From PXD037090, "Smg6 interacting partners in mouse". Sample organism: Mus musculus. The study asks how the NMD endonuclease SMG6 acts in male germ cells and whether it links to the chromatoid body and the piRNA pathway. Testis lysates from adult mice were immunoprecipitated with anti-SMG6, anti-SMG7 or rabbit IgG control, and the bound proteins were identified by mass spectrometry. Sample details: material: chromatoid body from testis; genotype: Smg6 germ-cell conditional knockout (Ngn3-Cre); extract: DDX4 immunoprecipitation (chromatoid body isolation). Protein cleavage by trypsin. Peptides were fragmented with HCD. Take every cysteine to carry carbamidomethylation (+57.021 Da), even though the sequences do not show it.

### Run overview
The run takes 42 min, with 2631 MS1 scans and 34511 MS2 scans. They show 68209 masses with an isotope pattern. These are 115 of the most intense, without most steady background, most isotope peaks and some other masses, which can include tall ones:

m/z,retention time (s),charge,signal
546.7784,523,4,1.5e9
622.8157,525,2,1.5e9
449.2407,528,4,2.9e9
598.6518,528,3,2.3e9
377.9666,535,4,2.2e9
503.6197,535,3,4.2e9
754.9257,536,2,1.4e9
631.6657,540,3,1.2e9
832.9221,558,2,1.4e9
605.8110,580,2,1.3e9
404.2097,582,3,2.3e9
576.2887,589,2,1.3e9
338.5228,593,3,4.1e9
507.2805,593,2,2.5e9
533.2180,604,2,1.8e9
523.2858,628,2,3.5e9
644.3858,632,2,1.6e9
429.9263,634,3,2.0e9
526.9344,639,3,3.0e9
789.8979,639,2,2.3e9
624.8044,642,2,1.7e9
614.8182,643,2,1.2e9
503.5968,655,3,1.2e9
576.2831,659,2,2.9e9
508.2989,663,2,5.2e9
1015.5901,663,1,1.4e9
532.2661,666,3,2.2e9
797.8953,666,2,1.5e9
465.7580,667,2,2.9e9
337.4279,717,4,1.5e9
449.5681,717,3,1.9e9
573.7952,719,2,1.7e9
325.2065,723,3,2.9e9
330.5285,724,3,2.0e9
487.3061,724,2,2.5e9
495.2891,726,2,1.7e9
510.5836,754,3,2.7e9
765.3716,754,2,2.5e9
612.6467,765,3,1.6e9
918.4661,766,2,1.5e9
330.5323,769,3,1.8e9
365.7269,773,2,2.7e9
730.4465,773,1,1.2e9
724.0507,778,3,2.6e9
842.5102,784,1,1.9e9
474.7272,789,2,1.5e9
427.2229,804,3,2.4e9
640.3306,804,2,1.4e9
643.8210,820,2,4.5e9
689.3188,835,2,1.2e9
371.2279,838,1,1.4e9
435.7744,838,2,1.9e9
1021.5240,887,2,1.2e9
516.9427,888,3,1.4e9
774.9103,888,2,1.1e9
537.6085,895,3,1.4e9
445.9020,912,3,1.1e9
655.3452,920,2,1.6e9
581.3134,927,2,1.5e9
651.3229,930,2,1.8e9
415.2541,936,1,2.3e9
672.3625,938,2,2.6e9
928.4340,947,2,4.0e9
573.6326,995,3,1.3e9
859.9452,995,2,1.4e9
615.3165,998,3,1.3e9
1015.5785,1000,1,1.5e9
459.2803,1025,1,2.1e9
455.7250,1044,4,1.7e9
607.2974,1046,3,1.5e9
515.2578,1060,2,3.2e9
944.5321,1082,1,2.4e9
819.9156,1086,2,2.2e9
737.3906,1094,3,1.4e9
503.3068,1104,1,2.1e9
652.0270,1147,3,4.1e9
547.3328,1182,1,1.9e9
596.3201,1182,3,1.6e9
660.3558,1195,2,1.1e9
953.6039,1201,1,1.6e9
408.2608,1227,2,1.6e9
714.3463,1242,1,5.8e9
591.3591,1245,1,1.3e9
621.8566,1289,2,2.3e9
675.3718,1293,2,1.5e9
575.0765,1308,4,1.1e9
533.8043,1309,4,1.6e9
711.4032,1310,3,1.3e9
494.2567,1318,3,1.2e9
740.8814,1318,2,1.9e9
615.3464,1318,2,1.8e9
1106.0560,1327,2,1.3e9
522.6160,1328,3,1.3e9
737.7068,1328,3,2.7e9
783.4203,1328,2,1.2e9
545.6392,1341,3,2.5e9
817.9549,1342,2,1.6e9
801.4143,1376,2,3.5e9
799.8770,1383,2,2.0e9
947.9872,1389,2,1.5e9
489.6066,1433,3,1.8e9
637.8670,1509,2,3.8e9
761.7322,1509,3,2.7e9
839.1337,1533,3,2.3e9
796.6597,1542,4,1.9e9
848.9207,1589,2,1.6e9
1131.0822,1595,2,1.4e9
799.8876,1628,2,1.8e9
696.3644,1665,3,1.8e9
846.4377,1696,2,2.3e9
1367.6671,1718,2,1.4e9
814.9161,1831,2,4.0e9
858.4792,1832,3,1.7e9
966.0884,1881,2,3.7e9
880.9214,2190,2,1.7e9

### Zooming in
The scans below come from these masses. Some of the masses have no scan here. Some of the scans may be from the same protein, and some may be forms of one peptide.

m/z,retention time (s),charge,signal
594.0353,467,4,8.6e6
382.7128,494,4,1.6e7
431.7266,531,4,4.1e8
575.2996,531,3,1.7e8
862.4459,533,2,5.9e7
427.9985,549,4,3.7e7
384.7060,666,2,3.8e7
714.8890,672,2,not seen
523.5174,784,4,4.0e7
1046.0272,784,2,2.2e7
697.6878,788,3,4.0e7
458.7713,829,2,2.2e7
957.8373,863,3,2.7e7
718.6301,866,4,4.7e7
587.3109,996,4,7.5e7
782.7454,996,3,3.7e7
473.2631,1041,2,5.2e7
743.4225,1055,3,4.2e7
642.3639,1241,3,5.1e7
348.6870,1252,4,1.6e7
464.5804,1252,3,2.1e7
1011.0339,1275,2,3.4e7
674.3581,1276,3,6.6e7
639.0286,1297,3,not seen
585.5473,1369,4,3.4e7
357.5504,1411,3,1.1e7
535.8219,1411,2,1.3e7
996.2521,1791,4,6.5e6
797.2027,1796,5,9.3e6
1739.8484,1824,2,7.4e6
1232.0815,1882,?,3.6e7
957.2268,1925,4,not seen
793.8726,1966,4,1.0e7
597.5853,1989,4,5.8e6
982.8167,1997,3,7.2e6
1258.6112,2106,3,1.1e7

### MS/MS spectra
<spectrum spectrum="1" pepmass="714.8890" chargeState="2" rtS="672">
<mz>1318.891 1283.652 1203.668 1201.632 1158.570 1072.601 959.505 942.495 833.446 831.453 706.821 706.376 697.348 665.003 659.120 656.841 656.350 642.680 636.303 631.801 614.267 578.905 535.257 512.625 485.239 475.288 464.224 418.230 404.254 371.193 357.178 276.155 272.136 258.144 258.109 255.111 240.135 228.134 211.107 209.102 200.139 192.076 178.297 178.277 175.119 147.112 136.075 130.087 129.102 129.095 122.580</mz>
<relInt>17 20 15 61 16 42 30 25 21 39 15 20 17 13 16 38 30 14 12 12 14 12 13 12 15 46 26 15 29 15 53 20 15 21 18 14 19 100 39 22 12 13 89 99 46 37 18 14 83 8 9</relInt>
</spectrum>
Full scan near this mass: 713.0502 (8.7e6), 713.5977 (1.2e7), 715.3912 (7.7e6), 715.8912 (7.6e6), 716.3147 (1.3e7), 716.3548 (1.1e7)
Peak annotations:
  129.102 y1-H2O
  130.087 y1-NH3
  147.112 y1
  200.139 a2
  211.107 b2-NH3
  228.134 b2
  258.109 int. QE
  258.144 y2-H2O
  276.155 y2
  357.178 b3
  371.193 int. QEL
  404.254 y3
  475.288 y4
  656.350 y11-H2O²⁺
  656.841 y11-NH3²⁺
  706.376 prec-NH3²⁺
  831.453 y7
  942.495 y8-NH3
  959.505 y8
  1072.601 y9
  1201.632 y10
Best hit: VQELQNEIAKEK (0.99)
From: Coiled-coil domain-containing protein 39 (Ccdc39, Q9D5Y1)

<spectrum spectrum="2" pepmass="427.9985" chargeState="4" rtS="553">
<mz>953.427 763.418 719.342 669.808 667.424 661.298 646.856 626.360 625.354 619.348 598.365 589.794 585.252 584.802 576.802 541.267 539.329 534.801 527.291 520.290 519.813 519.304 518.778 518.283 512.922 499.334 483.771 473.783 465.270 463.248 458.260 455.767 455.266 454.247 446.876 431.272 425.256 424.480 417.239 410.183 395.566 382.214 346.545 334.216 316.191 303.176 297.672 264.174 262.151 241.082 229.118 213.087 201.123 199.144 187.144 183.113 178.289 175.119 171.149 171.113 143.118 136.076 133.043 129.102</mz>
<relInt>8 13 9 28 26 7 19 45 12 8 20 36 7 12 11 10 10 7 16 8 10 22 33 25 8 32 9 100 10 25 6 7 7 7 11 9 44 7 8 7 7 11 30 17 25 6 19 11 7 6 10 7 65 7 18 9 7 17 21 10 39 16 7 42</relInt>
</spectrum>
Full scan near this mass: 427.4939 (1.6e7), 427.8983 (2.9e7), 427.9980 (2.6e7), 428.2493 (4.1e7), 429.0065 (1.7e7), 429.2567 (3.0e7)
Peak annotations:
  175.119 y1
  316.191 y9³⁺
  382.214 b7²⁺
  425.256 y8²⁺
  465.270 y9-NH3²⁺
  473.783 y9²⁺
  527.291 b5
  539.329 y5
  598.365 a6
  625.354 b12-H2O²⁺
  626.360 b6
  763.418 b7
Best hit: RPVSSVHPPGRPPAVR (0.90)
From: Dynamin-2 (Dnm2, P39054)

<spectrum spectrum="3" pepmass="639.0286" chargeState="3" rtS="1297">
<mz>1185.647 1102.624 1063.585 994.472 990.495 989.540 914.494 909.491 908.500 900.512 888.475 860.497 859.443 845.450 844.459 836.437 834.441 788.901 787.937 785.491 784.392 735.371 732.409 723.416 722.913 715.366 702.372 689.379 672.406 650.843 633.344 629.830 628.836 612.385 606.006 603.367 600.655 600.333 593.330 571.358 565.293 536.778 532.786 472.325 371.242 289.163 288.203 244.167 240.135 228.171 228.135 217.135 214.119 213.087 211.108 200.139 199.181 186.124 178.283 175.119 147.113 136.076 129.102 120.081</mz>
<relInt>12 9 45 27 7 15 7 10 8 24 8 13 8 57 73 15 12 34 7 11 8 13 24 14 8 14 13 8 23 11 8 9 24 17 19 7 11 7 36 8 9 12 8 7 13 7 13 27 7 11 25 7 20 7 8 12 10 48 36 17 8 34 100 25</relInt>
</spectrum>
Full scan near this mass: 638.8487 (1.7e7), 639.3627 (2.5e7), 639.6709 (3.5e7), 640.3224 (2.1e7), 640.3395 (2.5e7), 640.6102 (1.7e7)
Peak annotations:
  175.119 y1
  228.171 b2
  288.203 y2
  472.325 y4
  603.367 y5
  606.006 y15³⁺
  633.344 prec-NH3³⁺
  722.913 y12²⁺
  732.409 y6
  844.459 y14²⁺
  860.497 y7
  908.500 y15²⁺
  909.491 b8-NH3
  989.540 y8
  1102.624 y9
Best hit: VKNETQLLEKEMAIIR (0.99)
From: Coiled-coil domain-containing protein 39 (Ccdc39, Q9D5Y1)

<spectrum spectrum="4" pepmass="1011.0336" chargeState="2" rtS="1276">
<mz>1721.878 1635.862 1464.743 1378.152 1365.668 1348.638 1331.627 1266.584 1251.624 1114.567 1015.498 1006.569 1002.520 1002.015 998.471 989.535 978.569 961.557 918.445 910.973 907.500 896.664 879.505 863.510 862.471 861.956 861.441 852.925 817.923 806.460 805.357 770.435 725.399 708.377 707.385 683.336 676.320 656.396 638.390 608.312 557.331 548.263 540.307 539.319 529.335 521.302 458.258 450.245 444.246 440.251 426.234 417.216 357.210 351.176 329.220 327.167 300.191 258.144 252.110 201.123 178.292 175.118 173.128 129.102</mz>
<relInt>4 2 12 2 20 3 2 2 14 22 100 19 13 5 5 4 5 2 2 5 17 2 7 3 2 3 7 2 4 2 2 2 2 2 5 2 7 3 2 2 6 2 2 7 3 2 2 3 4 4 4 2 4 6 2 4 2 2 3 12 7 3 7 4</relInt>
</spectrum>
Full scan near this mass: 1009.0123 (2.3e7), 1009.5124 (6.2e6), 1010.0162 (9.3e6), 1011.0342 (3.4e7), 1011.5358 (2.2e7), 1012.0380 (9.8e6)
Peak annotations:
  173.128 a2
  175.118 y1
  201.123 b2
  252.110 int. NH
  258.144 int. SGL
  300.191 b3
  351.176 int. VNH
  357.210 int. VSGL
  417.216 y3
  426.234 b5-H2O
  444.246 b5
  450.245 int. VNHV
  529.335 a6
  539.319 b6-H2O
  548.263 y4
  557.331 b6
  638.390 b7-H2O
  656.396 b7
  676.320 y5
  683.336 y11²⁺
  770.435 b8
  805.357 y6
  817.923 y14²⁺
  852.925 y15-NH3²⁺
  861.441 y15²⁺
  879.505 a9
  907.500 b9
  910.973 y16²⁺
  918.445 y7
  978.569 a10
  989.535 b10-NH3
  998.471 y8-NH3
  1002.015 prec-H2O²⁺
  1002.520 prec-NH3²⁺
  1006.569 b10
  1015.498 y8
  1114.567 y9
  1251.624 y10
  1348.638 y11-NH3
  1365.668 y11
  1464.743 y12
  1721.878 y15
Best hit: TVVSGLVNHVPLEQMQNR (0.99)
From: Aminoacyl tRNA synthase complex-interacting multifunctional protein 1 (Aimp1, P31230)

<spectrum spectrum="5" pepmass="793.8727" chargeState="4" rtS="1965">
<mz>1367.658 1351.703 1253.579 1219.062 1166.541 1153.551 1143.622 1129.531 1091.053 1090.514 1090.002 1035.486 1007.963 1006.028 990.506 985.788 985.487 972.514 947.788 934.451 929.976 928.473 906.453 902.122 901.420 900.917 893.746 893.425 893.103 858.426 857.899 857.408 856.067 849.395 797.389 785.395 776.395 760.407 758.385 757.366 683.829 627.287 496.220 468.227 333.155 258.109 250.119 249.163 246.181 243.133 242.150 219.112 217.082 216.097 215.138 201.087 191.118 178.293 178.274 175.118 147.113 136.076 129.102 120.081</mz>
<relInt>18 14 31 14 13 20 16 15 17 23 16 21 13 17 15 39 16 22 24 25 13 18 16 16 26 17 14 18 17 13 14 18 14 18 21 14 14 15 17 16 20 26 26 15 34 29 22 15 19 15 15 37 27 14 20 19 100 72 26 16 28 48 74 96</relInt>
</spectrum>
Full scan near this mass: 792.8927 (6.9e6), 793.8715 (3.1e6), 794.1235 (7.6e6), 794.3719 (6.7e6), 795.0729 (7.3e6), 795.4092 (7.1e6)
Peak annotations:
  120.081 immonium F
  129.102 y1-H2O
  136.076 immonium Y
  147.113 y1
  191.118 a2
  201.087 int. EA
  215.138 int. IE-CO
  217.082 int. SE
  219.112 b2
  243.133 int. IE
  246.181 y2
  258.109 int. QE
  333.155 b3
  468.227 a4
  496.220 b4
  627.287 y10²⁺
  683.829 y11²⁺
  757.366 y12²⁺
  797.389 y6
  849.395 b7-H2O
  857.408 y14²⁺
  893.103 y22³⁺
  900.917 y15²⁺
  901.420 y15²⁺ isotope
  934.451 y7
  1007.963 y17²⁺
  1035.486 y8
  1153.551 y19²⁺
  1166.541 y9
  1253.579 y10
Best hit: AFNYIEEKYDVSEAFISMTHMYQEVK (0.99)
From: UDP-glucose:glycoprotein glucosyltransferase 1 (Uggt2, E9Q4X2)

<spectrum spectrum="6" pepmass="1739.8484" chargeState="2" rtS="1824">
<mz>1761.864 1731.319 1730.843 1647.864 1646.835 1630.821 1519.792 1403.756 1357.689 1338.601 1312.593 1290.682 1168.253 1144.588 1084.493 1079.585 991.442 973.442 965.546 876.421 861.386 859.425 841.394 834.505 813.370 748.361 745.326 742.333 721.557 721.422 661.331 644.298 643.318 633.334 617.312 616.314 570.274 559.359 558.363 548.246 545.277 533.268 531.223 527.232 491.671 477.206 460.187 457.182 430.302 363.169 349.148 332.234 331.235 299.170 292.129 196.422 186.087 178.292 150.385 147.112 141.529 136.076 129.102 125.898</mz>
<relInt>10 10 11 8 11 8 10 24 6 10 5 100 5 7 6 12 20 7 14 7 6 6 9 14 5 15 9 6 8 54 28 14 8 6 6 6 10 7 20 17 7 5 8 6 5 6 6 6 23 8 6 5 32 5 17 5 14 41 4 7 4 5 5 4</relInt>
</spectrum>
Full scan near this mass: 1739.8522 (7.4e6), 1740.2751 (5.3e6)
Peak annotations:
  129.102 y1-H2O
  136.076 immonium Y
  147.112 y1
  186.087 b2
  292.129 int. QY
  299.170 int. QVA
  331.235 y3
  349.148 b3
  430.302 y4
  457.182 int. PNNM
  460.187 b4-NH3
  477.206 b4
  531.223 b5-NH3
  548.246 b5
  558.363 y5
  633.334 a6
  643.318 b6-H2O
  644.298 b6-NH3
  661.331 b6
  721.422 y6
  748.361 b7
  834.505 y7
  876.421 b8
  965.546 y8
  973.442 b9-H2O
  991.442 b9
  1079.585 y9
  1290.682 y11
  1403.756 y12
  1646.835 y14
  1730.843 prec-H2O²⁺
  1731.319 prec-NH3²⁺
  1761.864 y15
Best hit: GQYQALSQDPNSLSN[Deamidated]LDQDLPNNMIYQVAIK (0.30); or GQYQALSQDPN[Deamidated]SLSNLDQDLPNNMIYQVAIK (0.30); or GQYQALSQDPNSLSNLDQDLPNNMIYQVAIK selected as M+1 (0.30)
From: UDP-glucose:glycoprotein glucosyltransferase 1 (Uggt2, E9Q4X2)

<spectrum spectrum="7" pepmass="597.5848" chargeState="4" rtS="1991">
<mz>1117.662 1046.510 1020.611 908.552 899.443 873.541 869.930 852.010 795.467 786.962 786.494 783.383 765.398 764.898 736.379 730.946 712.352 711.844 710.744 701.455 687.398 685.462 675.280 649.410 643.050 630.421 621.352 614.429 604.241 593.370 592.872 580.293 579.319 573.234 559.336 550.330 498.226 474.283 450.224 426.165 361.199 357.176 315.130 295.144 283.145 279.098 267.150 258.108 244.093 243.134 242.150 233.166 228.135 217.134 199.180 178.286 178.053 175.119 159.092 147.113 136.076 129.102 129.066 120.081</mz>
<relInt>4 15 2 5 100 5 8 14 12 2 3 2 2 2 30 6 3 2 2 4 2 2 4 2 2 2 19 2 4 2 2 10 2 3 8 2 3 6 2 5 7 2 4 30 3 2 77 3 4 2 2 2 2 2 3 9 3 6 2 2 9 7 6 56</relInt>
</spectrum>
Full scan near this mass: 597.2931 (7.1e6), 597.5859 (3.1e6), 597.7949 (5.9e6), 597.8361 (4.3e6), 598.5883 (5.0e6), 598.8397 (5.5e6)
Peak annotations:
  129.066 b2
  129.102 y1-H2O
  136.076 immonium Y
  147.113 y1
  258.108 b3
  426.165 b5-H2O
  592.872 y10²⁺
  593.370 y10²⁺ isotope
  630.421 y5
  649.410 y11²⁺
  701.455 y6
  710.744 y18³⁺
  730.946 y12²⁺
  795.467 y13²⁺
  852.010 y14²⁺
  908.552 y15²⁺
Best hit: GAEADQIIEYLKQQVALLKEK (0.90)
From: Aminoacyl tRNA synthase complex-interacting multifunctional protein 1 (Aimp1, P31230)
Probably co-isolated: FFYDFLWR/2 at m/z 597.29, with y1 175.119, b2 295.144, y2 361.199, y3 474.283, b4 573.234, y4 621.352, y5 736.379, y6 899.443, y7 1046.510

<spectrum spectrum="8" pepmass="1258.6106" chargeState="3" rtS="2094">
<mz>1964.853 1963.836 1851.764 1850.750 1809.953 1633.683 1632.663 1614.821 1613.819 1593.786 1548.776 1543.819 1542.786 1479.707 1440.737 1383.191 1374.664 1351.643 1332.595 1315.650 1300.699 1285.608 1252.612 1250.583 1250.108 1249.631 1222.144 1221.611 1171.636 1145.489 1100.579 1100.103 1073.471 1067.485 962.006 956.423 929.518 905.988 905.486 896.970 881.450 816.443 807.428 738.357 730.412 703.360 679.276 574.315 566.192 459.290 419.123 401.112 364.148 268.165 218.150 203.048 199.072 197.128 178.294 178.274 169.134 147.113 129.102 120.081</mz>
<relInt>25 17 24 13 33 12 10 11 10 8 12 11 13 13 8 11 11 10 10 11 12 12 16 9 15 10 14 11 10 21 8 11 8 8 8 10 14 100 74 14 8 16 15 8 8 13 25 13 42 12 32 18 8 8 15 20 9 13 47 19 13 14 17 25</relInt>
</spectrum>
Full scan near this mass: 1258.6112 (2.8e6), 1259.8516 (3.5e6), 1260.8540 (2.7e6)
Peak annotations: no assignments
Best hit: no reliable match

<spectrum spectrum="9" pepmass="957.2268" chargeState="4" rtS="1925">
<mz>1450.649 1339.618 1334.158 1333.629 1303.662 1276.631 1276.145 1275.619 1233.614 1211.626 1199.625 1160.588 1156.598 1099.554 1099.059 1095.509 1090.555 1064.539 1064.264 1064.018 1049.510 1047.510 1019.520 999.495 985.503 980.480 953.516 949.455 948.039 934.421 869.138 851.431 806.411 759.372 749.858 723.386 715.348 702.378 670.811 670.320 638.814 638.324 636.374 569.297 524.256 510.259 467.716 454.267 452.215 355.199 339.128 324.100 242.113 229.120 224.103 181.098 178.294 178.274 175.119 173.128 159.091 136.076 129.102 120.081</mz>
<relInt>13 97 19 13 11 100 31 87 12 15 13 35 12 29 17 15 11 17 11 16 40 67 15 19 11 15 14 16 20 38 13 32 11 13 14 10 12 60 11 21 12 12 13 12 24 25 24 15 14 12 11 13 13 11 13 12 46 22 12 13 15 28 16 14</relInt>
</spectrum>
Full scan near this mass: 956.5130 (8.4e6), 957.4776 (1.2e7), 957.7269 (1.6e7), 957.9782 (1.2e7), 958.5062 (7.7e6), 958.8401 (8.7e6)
Peak annotations:
  120.081 immonium F
  129.102 y1-H2O
  136.076 immonium Y
  224.103 int. PGS-H2O
  229.120 int. ID
  242.113 int. PGS
  324.100 b2
  355.199 int. PGSI
  454.267 int. PGSIV
  467.716 b8²⁺
  524.256 b9²⁺
  638.324 b11²⁺
  670.320 y11²⁺
  702.378 y6
  715.348 b13²⁺
  749.858 b14-H2O²⁺
  806.411 b15-H2O²⁺
  934.421 b8
  949.455 y16²⁺
  980.480 y8
  999.495 b19-H2O²⁺
  1047.510 b9
  1049.510 y18²⁺
  1095.509 y9
  1099.059 y19²⁺
  1099.554 y19²⁺ isotope
  1160.588 b10
  1275.619 b11
  1276.145 y23²⁺
  1276.631 b11 isotope
  1339.618 y11
  1450.649 y12-NH3
Best hit: YCVRPNSGIIDPGSIVTVSVMLQPFDYDPNEKSK (0.90)
From: Vesicle-associated membrane protein-associated protein A (Vapa, Q9WV55)

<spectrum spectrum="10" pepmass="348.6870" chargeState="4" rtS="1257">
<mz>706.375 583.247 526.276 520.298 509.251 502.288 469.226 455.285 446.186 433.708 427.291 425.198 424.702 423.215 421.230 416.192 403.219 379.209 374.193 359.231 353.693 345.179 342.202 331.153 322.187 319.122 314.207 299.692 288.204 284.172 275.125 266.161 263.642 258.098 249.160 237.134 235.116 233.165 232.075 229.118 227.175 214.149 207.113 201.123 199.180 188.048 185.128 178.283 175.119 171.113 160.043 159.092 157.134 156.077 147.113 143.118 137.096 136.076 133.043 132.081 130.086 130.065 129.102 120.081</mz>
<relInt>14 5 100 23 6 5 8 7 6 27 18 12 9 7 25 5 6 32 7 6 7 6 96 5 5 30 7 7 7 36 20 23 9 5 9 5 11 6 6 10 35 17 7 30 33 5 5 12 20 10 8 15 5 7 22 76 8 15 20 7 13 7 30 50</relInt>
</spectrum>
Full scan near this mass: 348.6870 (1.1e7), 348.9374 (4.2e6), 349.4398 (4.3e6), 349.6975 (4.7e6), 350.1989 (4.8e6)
Peak annotations:
  129.102 y1-H2O
  130.086 y1-NH3
  133.043 immonium C(cam)
  147.113 y1
  159.092 immonium W
  199.180 a2
  227.175 b2
  266.161 y2-H2O
  284.172 y2
  314.207 a3
  342.202 b3
  345.179 y5-NH3²⁺
  353.693 y5²⁺
  374.193 int. VHH
  403.219 y3-H2O
  421.230 y3
  423.215 int. WVH
  425.198 y6-NH3²⁺
  427.291 a4
  433.708 y6²⁺
  446.186 int. CWV
  455.285 b4
  469.226 y7²⁺
  502.288 y4-H2O
  520.298 y4
  583.247 int. CWVH
  706.375 y5
Best hit: ILDIACWVHHK (0.99)
From: Cathepsin D (Ctsd, P18242)

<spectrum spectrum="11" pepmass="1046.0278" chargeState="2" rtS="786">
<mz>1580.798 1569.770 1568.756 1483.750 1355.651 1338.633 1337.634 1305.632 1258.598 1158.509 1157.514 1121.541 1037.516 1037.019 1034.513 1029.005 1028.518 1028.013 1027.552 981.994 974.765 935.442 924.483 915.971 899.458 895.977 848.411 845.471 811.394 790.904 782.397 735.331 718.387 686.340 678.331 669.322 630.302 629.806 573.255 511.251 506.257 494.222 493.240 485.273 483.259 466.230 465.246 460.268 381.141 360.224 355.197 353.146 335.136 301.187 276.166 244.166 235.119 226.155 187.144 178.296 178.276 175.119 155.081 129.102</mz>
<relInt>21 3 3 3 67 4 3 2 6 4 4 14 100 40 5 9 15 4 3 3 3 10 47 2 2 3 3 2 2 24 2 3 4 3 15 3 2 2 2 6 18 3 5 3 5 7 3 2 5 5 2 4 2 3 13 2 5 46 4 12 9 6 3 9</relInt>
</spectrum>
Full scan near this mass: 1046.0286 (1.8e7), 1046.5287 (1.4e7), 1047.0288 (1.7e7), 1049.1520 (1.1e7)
Peak annotations:
  155.081 int. GP
  175.119 y1
  226.155 int. PK
  235.119 int. PH
  276.166 y2
  381.141 b4-NH3
  460.268 int. PKPH
  483.259 a5
  493.240 b5-H2O
  494.222 b5-NH3
  506.257 y4
  511.251 b5
  629.806 y11²⁺
  630.302 y11²⁺ isotope
  669.322 y12-H2O²⁺
  678.331 y12²⁺
  718.387 b7-H2O
  735.331 y6
  782.397 y14-NH3²⁺
  790.904 y14²⁺
  848.411 y7
  895.977 y16²⁺
  915.971 y17-NH3²⁺
  924.483 y17²⁺
  935.442 y8
  981.994 y18²⁺
  1034.513 y9
  1037.019 prec-H2O²⁺
  1037.516 prec-NH3²⁺
  1121.541 y10
  1258.598 y11
  1337.634 y12-H2O
  1338.633 y12-NH3
  1355.651 y12
  1483.750 y13
  1568.756 b15-NH3
  1569.770 b15-NH3 isotope
  1580.798 y14
Best hit: QDGPLPKPHSVSLNDTETR (0.99)
From: Vesicle-associated membrane protein-associated protein A (Vapa, Q9WV55)

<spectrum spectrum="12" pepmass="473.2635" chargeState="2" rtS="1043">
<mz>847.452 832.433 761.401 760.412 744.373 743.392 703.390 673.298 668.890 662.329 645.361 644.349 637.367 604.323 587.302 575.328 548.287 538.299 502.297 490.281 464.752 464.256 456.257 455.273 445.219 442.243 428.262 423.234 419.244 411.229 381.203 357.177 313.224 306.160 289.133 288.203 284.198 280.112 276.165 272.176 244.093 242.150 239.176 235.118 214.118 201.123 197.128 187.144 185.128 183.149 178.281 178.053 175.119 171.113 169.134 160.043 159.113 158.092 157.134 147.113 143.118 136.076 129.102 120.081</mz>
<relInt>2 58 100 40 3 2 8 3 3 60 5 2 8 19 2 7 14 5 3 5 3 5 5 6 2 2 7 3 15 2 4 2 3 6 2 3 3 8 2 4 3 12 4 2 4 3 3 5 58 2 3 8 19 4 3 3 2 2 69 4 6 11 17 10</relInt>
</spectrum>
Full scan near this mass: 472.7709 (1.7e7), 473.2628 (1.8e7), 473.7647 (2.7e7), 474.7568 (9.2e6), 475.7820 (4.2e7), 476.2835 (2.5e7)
Peak annotations:
  143.118 int. AV-CO
  157.134 a2
  158.092 y1-NH3
  171.113 int. AV
  175.119 y1
  185.128 b2
  214.118 int. VN
  244.093 int. NE
  284.198 b3
  289.133 y2-NH3
  306.160 y2
  357.177 int. NEL
  381.203 y6²⁺
  419.244 y3
  464.256 prec-H2O²⁺
  464.752 prec-NH3²⁺
  548.287 y4
  662.329 y5
  743.392 y6-H2O
  744.373 y6-NH3
  761.401 y6
  832.433 y7
Best hit: IAVNELMR (0.99)
From: UDP-glucose:glycoprotein glucosyltransferase 1 (Uggt2, E9Q4X2)
Probably co-isolated: ALGVNAMLR/2 at m/z 472.77, with b3 242.150, y2 288.203, y4 490.281, y5 604.323, y6 703.390, y7 760.412

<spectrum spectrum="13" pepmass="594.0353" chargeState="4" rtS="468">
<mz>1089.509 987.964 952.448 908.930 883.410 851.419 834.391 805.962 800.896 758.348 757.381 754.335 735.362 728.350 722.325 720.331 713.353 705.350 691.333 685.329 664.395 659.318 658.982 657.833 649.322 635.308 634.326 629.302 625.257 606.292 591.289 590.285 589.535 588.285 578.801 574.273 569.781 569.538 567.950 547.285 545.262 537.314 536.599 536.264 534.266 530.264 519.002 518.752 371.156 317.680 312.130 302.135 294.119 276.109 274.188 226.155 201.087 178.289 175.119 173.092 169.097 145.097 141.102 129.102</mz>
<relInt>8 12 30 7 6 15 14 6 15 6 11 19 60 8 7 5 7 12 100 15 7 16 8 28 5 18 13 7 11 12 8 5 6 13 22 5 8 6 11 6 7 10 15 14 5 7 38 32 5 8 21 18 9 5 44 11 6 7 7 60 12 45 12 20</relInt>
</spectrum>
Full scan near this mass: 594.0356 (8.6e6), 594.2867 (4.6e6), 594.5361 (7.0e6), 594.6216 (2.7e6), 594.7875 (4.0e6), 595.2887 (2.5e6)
Peak annotations:
  129.102 y1-H2O
  141.102 int. PA-CO
  145.097 a2
  169.097 int. PA
  173.092 b2
  201.087 int. AE
  226.155 int. PK
  302.135 b3
  317.680 y7²⁺
  371.156 int. PASD
  518.752 y22⁴⁺
  519.002 y22⁴⁺ isotope
  534.266 y17³⁺
  545.262 y12²⁺
  567.950 y18³⁺
  589.535 prec-H2O⁴⁺
  606.292 y19³⁺
  635.308 y20³⁺
  649.322 y14-NH3²⁺
  657.833 y14²⁺
  658.982 y21³⁺
  659.318 y21³⁺ isotope
  691.333 y22³⁺
  713.353 y15-NH3²⁺
  757.381 y16²⁺
  800.896 y17²⁺
  851.419 y18²⁺
  908.930 y19²⁺
  952.448 y20²⁺
  987.964 y21²⁺
  1089.509 y12
Best hit: TAEPASDTSAQPKGPEGN[Deamidated]GKGSASK (0.75)
From: Zinc finger CCCH domain-containing protein 4 (Zc3h4, Q6ZPZ3), if the peptide is right

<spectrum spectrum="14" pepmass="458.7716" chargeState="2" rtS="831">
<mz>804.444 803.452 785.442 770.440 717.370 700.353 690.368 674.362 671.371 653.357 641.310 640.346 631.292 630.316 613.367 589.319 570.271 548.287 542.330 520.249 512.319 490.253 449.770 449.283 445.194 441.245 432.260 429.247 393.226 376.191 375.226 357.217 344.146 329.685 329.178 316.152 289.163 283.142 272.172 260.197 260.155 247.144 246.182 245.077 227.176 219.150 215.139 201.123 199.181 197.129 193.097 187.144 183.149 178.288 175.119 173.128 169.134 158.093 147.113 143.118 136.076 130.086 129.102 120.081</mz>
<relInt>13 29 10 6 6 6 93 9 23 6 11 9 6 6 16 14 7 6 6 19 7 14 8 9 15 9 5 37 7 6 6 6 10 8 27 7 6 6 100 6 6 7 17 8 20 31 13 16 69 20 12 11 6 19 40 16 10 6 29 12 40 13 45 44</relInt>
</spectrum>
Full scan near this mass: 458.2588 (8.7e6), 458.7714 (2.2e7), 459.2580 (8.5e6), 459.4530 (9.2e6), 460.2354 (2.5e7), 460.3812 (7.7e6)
Peak annotations:
  129.102 y1-H2O
  130.086 y1-NH3
  147.113 y1
  199.181 a2
  227.176 b2
  246.182 y2
  316.152 int. TVD
  344.146 int. VDE
  357.217 y3-H2O
  375.226 y3
  393.226 y7-H2O²⁺
  445.194 int. TVDE
  449.770 prec-H2O²⁺
  490.253 y4
  589.319 y5
  653.357 b6-H2O
  671.371 b6
  690.368 y6
  770.440 b7
  785.442 y7-H2O
  803.452 y7
Best hit: ILTVDEVK (0.99)
From: UDP-glucose:glycoprotein glucosyltransferase 1 (Uggt2, E9Q4X2)

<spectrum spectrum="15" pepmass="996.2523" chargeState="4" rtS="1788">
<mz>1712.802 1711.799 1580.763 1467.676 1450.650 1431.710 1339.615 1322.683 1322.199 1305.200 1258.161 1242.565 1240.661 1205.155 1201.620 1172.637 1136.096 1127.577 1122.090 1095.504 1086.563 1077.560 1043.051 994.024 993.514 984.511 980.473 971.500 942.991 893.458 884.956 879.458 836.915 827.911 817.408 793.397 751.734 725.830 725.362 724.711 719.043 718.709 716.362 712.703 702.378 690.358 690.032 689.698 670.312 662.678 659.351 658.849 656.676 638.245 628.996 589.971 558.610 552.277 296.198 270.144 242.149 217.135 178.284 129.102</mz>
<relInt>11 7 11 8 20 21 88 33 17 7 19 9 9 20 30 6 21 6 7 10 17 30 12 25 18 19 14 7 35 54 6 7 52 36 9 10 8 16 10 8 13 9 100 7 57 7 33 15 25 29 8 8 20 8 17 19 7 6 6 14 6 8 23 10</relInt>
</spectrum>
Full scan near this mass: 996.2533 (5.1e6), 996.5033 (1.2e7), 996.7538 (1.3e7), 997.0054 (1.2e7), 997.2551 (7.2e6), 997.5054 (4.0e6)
Against scan 9, this peptide measures about 156.10 Da heavier. Recurring here: scan 9's y6, y8, y9, y11 and y11²⁺. Moved by the same mass, divided by the ion's charge: scan 9's b11 to 1431.710 (b12 here), b11²⁺ to 716.362 (b12²⁺ here), b13²⁺ to 793.397 (b14²⁺ here).
Peak annotations:
  129.102 y1-H2O
  242.149 int. LQ
  628.996 b17³⁺
  638.245 int. PFDYD
  658.849 b11²⁺
  659.351 b11²⁺ isotope
  662.678 b18³⁺
  670.312 y11²⁺
  702.378 y6
  716.362 b12²⁺
  724.711 b20³⁺
  725.830 y12-NH3²⁺
  793.397 b14²⁺
  817.408 y7
  827.911 b15-H2O²⁺
  836.915 b15²⁺
  893.458 b16²⁺
  942.991 b17²⁺
  980.473 y8
  984.511 b18-H2O²⁺
  993.514 b18²⁺
  994.024 b18²⁺ isotope
  1043.051 b19²⁺
  1077.560 b20-H2O²⁺
  1086.563 b20²⁺
  1095.504 y9
  1127.577 b21-NH3²⁺
  1136.096 b21²⁺
  1201.620 b22²⁺
  1242.565 y10
  1258.161 b23²⁺
  1322.199 b24²⁺
  1339.615 y11
  1431.710 b12
  1450.650 y12-NH3
  1467.676 y12
  1580.763 y13
  1711.799 y14
  1712.802 y14 isotope
Best hit: RYCVRPNSGIIDPGSIVTVSVMLQPFDYDPNEKSK (0.99)
From: Vesicle-associated membrane protein-associated protein A (Vapa, Q9WV55)

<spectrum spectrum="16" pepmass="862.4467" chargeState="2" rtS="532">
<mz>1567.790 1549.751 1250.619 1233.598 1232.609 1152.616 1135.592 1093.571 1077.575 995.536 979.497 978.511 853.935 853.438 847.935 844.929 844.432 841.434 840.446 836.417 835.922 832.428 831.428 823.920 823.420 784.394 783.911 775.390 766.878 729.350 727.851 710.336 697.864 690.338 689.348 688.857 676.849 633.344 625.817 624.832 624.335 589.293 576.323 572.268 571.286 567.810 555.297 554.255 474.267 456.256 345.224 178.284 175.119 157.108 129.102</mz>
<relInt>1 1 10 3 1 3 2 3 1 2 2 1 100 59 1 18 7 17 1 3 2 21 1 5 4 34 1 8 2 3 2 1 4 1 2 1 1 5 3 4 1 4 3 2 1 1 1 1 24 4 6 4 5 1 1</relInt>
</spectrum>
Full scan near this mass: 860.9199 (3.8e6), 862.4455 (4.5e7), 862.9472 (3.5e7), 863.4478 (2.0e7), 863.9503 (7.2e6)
Peak annotations:
  157.108 y1-H2O
  175.119 y1
  345.224 y3
  456.256 y4-H2O
  474.267 y4
  567.810 y9-NH3²⁺
  571.286 y5-H2O
  572.268 y5-NH3
  576.323 y9²⁺
  589.293 y5
  624.335 y10-H2O²⁺
  624.832 y10-NH3²⁺
  625.817 b10²⁺
  633.344 y10²⁺
  688.857 y11-H2O²⁺
  689.348 y11-NH3²⁺
  690.338 b11²⁺
  697.864 y11²⁺
  710.336 b12-NH3²⁺
  729.350 b6
  766.878 b13-NH3²⁺
  775.390 b13²⁺
  853.438 prec-H2O²⁺
  853.935 prec-NH3²⁺
  978.511 y8-NH3
  979.497 b8
  995.536 y8
  1135.592 b9
  1232.609 b10-H2O
  1233.598 b10-NH3
  1250.619 b10
Best hit: LSEENRHLRDEGLR (0.99)
From: Vesicle-associated membrane protein-associated protein A (Vapa, Q9WV55)

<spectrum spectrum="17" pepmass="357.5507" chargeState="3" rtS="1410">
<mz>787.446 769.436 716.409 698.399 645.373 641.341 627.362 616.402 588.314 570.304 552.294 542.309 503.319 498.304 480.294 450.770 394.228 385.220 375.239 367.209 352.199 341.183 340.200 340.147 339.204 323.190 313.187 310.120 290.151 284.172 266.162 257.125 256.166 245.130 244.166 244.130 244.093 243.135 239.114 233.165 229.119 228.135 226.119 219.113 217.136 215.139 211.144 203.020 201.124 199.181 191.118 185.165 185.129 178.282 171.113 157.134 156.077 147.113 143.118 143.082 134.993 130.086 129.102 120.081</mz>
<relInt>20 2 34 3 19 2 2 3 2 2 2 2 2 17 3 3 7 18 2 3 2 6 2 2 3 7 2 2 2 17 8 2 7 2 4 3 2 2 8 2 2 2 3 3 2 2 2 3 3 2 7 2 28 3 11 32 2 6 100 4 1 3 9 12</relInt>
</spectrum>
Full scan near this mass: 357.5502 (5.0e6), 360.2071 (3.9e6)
Peak annotations:
  120.081 immonium F
  129.102 y1-H2O
  130.086 y1-NH3
  143.082 int. AA
  143.118 a2
  147.113 y1
  157.134 int. LA-CO
  171.113 b2
  185.129 int. LA
  191.118 int. AF-CO
  215.139 int. LT
  219.113 int. AF
  239.114 int. TH
  256.166 int. LAA
  266.162 y2-H2O
  284.172 y2
  290.151 int. AAF
  323.190 y5²⁺
  352.199 int. LTH
  367.209 y3-H2O
  385.220 y3
  394.228 y7²⁺
  450.770 y8²⁺
  480.294 y4-H2O
  498.304 y4
  627.362 y5-H2O
  645.373 y5
  698.399 y6-H2O
  716.409 y6
  769.436 y7-H2O
  787.446 y7
Best hit: GILAAFLTHK (0.99)
From: UDP-glucose:glycoprotein glucosyltransferase 1 (Uggt2, E9Q4X2)

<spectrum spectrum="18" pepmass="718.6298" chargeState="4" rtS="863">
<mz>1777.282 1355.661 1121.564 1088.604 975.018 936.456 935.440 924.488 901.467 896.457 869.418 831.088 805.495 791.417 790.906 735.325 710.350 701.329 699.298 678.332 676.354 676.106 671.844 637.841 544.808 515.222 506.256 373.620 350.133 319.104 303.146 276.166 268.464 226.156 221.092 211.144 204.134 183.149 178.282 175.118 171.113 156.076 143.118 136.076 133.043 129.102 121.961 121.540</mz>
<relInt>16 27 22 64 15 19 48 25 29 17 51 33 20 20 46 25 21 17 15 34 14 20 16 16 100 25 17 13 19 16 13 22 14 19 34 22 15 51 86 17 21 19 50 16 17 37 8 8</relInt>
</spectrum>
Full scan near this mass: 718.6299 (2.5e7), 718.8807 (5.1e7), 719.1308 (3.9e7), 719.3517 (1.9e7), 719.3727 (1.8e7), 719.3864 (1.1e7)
Compared with scan 11, this peptide measures about 780.45 Da heavier. Recurring here: scan 11's y2, y4, y6, y8, y12, y12²⁺, y14²⁺ and y17²⁺.
Peak annotations:
  143.118 a2
  171.113 b2
  175.118 y1
  276.166 y2
  506.256 y4
  637.841 b13-NH3²⁺
  676.106 y25⁴⁺
  676.354 y25⁴⁺ isotope
  678.332 y12²⁺
  735.325 y6
  790.906 y14²⁺
  831.088 y23³⁺
  924.488 y17²⁺
  935.440 y8
  1355.661 y12
Best hit: AVPLNASKQDGPLPKPHSVSLNDTETR (0.90)
From: Vesicle-associated membrane protein-associated protein A (Vapa, Q9WV55)

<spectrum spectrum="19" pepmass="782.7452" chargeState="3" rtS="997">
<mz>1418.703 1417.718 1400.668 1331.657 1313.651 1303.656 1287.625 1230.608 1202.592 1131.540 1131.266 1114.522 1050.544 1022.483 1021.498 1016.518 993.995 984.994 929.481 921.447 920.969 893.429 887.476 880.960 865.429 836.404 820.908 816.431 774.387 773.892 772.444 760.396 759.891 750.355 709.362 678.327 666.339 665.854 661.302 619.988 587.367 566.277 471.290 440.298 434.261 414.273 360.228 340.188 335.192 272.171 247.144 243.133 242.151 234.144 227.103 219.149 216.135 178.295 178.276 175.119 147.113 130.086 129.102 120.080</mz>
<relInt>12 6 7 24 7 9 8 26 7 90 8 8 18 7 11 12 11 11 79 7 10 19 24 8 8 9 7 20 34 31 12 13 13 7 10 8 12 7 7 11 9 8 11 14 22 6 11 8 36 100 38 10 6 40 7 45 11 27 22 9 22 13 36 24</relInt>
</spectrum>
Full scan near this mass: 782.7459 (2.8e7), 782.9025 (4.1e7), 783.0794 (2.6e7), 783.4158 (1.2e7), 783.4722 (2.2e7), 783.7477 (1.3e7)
Peak annotations:
  120.080 immonium F
  129.102 y1-H2O
  130.086 y1-NH3
  147.113 y1
  219.149 a2
  247.144 b2
  340.188 int. LEP
  360.228 b3
  414.273 y4
  471.290 y5
  665.854 y13²⁺
  709.362 y14²⁺
  759.891 y15²⁺
  760.396 y15²⁺ isotope
  816.431 y16²⁺
  880.960 y17²⁺
  920.969 y18-NH3²⁺
  929.481 b8
  984.994 y19-H2O²⁺
  993.995 y19²⁺
  1016.518 b9
  1050.544 y20²⁺
  1313.651 y13-NH3
  1417.718 y14
Best hit: FVLEPELTSGPNNRPSHGPVAK (0.90)
From: UDP-glucose:glycoprotein glucosyltransferase 1 (Uggt2, E9Q4X2)

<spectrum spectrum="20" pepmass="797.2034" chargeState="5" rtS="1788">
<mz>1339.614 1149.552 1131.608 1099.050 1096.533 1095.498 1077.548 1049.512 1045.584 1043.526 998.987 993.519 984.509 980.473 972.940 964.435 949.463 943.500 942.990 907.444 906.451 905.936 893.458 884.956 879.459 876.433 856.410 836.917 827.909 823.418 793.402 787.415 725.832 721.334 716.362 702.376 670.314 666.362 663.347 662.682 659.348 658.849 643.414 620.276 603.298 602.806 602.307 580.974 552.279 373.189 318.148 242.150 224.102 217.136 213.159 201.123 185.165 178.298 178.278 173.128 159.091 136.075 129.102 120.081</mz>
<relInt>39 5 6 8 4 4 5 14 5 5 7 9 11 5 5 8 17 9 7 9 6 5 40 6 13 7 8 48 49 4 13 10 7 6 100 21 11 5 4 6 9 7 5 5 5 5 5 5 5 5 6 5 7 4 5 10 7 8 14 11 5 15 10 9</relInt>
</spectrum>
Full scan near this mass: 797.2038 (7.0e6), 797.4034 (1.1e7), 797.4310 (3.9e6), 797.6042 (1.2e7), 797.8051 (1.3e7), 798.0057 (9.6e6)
The same neutral mass as scan 15, in a different charge state and at about the same time. The peaks in common include that scan's b17²⁺, b18²⁺, b18³⁺, y6, y8, y9, y11 and y11²⁺.
Peak annotations:
  120.081 immonium F
  129.102 y1-H2O
  136.075 immonium Y
  173.128 int. SI-CO
  185.165 int. IV-CO
  201.123 int. SI
  213.159 int. IV
  242.150 int. LQ
  318.148 int. SVM
  373.189 int. MLQ
  602.307 b10²⁺
  602.806 b10²⁺ isotope
  658.849 b11²⁺
  659.348 b11²⁺ isotope
  662.682 b18³⁺
  670.314 y11²⁺
  702.376 y6
  716.362 b12²⁺
  725.832 y12-NH3²⁺
  793.402 b14²⁺
  827.909 b15-H2O²⁺
  836.917 b15²⁺
  856.410 y14²⁺
  884.956 b16-NH3²⁺
  893.458 b16²⁺
  905.936 y15²⁺
  942.990 b17²⁺
  943.500 b17²⁺ isotope
  949.463 y16²⁺
  980.473 y8
  984.509 b18-H2O²⁺
  993.519 b18²⁺
  998.987 y17²⁺
  1049.512 y18²⁺
  1095.498 y9
  1099.050 y19²⁺
  1339.614 y11
Best hit: RYCVRPNSGIIDPGSIVTVSVMLQPFDYDPNEKSK (0.90)
From: Vesicle-associated membrane protein-associated protein A (Vapa, Q9WV55)

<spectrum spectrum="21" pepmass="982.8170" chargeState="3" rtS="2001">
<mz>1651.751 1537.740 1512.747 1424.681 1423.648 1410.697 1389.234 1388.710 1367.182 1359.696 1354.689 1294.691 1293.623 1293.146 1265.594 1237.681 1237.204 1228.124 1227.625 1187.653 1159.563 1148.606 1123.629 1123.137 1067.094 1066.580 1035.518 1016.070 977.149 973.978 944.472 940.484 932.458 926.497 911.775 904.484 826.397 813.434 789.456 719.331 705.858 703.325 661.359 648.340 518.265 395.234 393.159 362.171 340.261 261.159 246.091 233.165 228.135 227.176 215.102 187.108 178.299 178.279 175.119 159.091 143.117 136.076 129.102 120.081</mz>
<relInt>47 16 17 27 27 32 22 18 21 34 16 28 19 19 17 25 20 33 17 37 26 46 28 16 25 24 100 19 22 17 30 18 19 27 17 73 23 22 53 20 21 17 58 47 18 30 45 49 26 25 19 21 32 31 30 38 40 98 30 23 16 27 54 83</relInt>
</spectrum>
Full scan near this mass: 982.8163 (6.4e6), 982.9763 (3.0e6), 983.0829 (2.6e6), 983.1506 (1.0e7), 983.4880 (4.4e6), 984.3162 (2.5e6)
Peak annotations:
  120.081 immonium F
  175.119 y1
  187.108 a2
  215.102 b2
  233.165 int. FL-CO
  261.159 int. FL
  362.171 b3
  395.234 y7²⁺
  518.265 y9²⁺
  648.340 y11²⁺
  661.359 y6
  703.325 b13-H2O²⁺
  705.858 y12²⁺
  789.456 y7
  826.397 b15²⁺
  904.484 y8
  944.472 y25³⁺
  977.149 prec-NH3³⁺
  1035.518 y9
  1148.606 y10
  1227.625 y22²⁺
  1228.124 y22²⁺ isotope
  1265.594 b11
  1293.146 y23²⁺
  1293.623 b23²⁺
  1410.697 y12
  1423.648 b13
  1651.751 b15
Best hit: DVFMGTIRDETSAIDFLMDKSNVVSR (0.99)
From: UDP-glucose:glycoprotein glucosyltransferase 1 (Uggt2, E9Q4X2)

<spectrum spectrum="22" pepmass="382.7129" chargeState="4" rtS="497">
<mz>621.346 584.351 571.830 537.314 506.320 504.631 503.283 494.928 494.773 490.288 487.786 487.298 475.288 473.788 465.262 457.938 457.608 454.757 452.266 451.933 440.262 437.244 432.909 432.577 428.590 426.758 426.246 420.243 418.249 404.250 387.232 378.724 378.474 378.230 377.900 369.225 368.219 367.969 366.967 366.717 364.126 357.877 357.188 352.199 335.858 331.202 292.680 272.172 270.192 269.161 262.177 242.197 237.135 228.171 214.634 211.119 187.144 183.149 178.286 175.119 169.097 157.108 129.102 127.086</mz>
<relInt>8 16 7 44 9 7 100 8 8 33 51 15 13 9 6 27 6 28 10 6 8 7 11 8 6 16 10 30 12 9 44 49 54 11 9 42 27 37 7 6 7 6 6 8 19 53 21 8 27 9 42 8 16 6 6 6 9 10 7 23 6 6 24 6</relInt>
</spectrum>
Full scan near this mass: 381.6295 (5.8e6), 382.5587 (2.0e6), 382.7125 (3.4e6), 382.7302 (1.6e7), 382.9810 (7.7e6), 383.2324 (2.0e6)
Peak annotations: no assignments
Best hit: no peptide assigned

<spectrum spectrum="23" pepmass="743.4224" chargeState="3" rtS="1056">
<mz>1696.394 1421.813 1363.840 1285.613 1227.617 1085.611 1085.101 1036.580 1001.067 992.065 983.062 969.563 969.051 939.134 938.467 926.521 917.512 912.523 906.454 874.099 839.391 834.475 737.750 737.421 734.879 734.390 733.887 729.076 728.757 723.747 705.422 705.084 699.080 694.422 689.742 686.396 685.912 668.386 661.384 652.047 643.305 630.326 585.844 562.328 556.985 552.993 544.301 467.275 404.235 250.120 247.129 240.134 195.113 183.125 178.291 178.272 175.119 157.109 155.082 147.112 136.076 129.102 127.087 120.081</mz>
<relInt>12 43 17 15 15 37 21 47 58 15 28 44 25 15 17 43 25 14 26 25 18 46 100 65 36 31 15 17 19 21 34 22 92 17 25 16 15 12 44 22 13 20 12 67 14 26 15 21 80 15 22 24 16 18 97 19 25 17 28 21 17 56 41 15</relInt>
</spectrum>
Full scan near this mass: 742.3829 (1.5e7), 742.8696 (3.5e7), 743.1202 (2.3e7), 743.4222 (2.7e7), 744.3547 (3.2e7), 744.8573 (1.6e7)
Peak annotations:
  240.134 int. APA
  247.129 y2
  404.235 b8²⁺
  467.275 b5
  544.301 y5
  685.912 b13-NH3²⁺
  694.422 b13²⁺
  737.421 prec-H2O³⁺
  737.750 prec-NH3³⁺
  834.475 b16-NH3²⁺
  926.521 b18-NH3²⁺
  983.062 b19-NH3²⁺
  992.065 y19-H2O²⁺
  1001.067 y19²⁺
  1036.580 y20²⁺
  1421.813 y13
Best hit: RAPAAPSRPTIIRPAEPSLLD (0.90)
From: Dynamin-2 (Dnm2, P39054)

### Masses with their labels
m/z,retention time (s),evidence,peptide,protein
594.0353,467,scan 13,TAEPASDTSAQPKGPEGN[Deamidated]GKGSASK (uncertain),"Zc3h4, if the peptide is right"
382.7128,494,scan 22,unlabelled,-
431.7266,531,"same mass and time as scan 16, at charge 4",LSEENRHLRDEGLR,Vapa
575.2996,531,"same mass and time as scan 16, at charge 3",LSEENRHLRDEGLR,Vapa
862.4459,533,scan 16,LSEENRHLRDEGLR,Vapa
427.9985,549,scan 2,RPVSSVHPPGRPPAVR,Dnm2
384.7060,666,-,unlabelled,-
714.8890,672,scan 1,VQELQNEIAKEK,Ccdc39
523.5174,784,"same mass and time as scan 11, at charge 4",QDGPLPKPHSVSLNDTETR,Vapa
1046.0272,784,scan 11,QDGPLPKPHSVSLNDTETR,Vapa
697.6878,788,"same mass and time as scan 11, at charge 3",QDGPLPKPHSVSLNDTETR,Vapa
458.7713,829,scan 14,ILTVDEVK,Uggt2
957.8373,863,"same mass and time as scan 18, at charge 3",AVPLNASKQDGPLPKPHSVSLNDTETR,Vapa
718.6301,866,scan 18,AVPLNASKQDGPLPKPHSVSLNDTETR,Vapa
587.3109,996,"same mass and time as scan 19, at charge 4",FVLEPELTSGPNNRPSHGPVAK,Uggt2
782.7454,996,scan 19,FVLEPELTSGPNNRPSHGPVAK,Uggt2
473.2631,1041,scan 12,IAVNELMR,Uggt2
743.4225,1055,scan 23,RAPAAPSRPTIIRPAEPSLLD,Dnm2
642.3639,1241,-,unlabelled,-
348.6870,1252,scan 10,ILDIACWVHHK,Ctsd
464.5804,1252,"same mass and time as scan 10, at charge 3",ILDIACWVHHK,Ctsd
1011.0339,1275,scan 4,TVVSGLVNHVPLEQMQNR,Aimp1
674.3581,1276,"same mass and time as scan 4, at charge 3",TVVSGLVNHVPLEQMQNR,Aimp1
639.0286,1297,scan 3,VKNETQLLEKEMAIIR,Ccdc39
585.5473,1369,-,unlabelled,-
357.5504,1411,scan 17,GILAAFLTHK,Uggt2
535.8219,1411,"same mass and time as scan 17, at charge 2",GILAAFLTHK,Uggt2
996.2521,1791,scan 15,RYCVRPNSGIIDPGSIVTVSVMLQPFDYDPNEKSK,Vapa
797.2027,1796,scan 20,RYCVRPNSGIIDPGSIVTVSVMLQPFDYDPNEKSK,Vapa
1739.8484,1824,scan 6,GQYQALSQDPNSLSN[Deamidated]LDQDLPNNMIYQVAIK (uncertain),Uggt2
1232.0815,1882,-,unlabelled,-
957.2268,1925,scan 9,YCVRPNSGIIDPGSIVTVSVMLQPFDYDPNEKSK,Vapa
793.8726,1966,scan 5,AFNYIEEKYDVSEAFISMTHMYQEVK,Uggt2
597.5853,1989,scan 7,GAEADQIIEYLKQQVALLKEK,Aimp1
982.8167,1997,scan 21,DVFMGTIRDETSAIDFLMDKSNVVSR,Uggt2
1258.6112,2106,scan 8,unlabelled,-

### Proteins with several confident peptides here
- Scans 1 and 3: 2 peptides of Coiled-coil domain-containing protein 39 (Ccdc39, Q9D5Y1). These scans cover residues 97-112 and 406-417 of its 937 residues.
- Scans 2 and 23: 2 peptides of Dynamin-2 (Dnm2, P39054). These scans cover residues 770-785 and 850-870 of its 870 residues.
- Scans 4 and 7: 2 peptides of Aminoacyl tRNA synthase complex-interacting multifunctional protein 1 (Aimp1, P31230). These scans cover residues 15-35 and 186-203 of its 310 residues.
- Scans 5, 6, 12, 14, 17, 19 and 21: 7 peptides of UDP-glucose:glycoprotein glucosyltransferase 1 (Uggt2, E9Q4X2). These scans cover residues 340-347, 531-556, 560-567, 646-671, 782-791, 1006-1027 and 1399-1429 of its 1504 residues.
- Scans 9, 11, 15, 16, 18 and 20: 5 peptides of Vesicle-associated membrane protein-associated protein A (Vapa, Q9WV55). These scans cover residues 58-92, 147-173 and 189-202 of its 249 residues.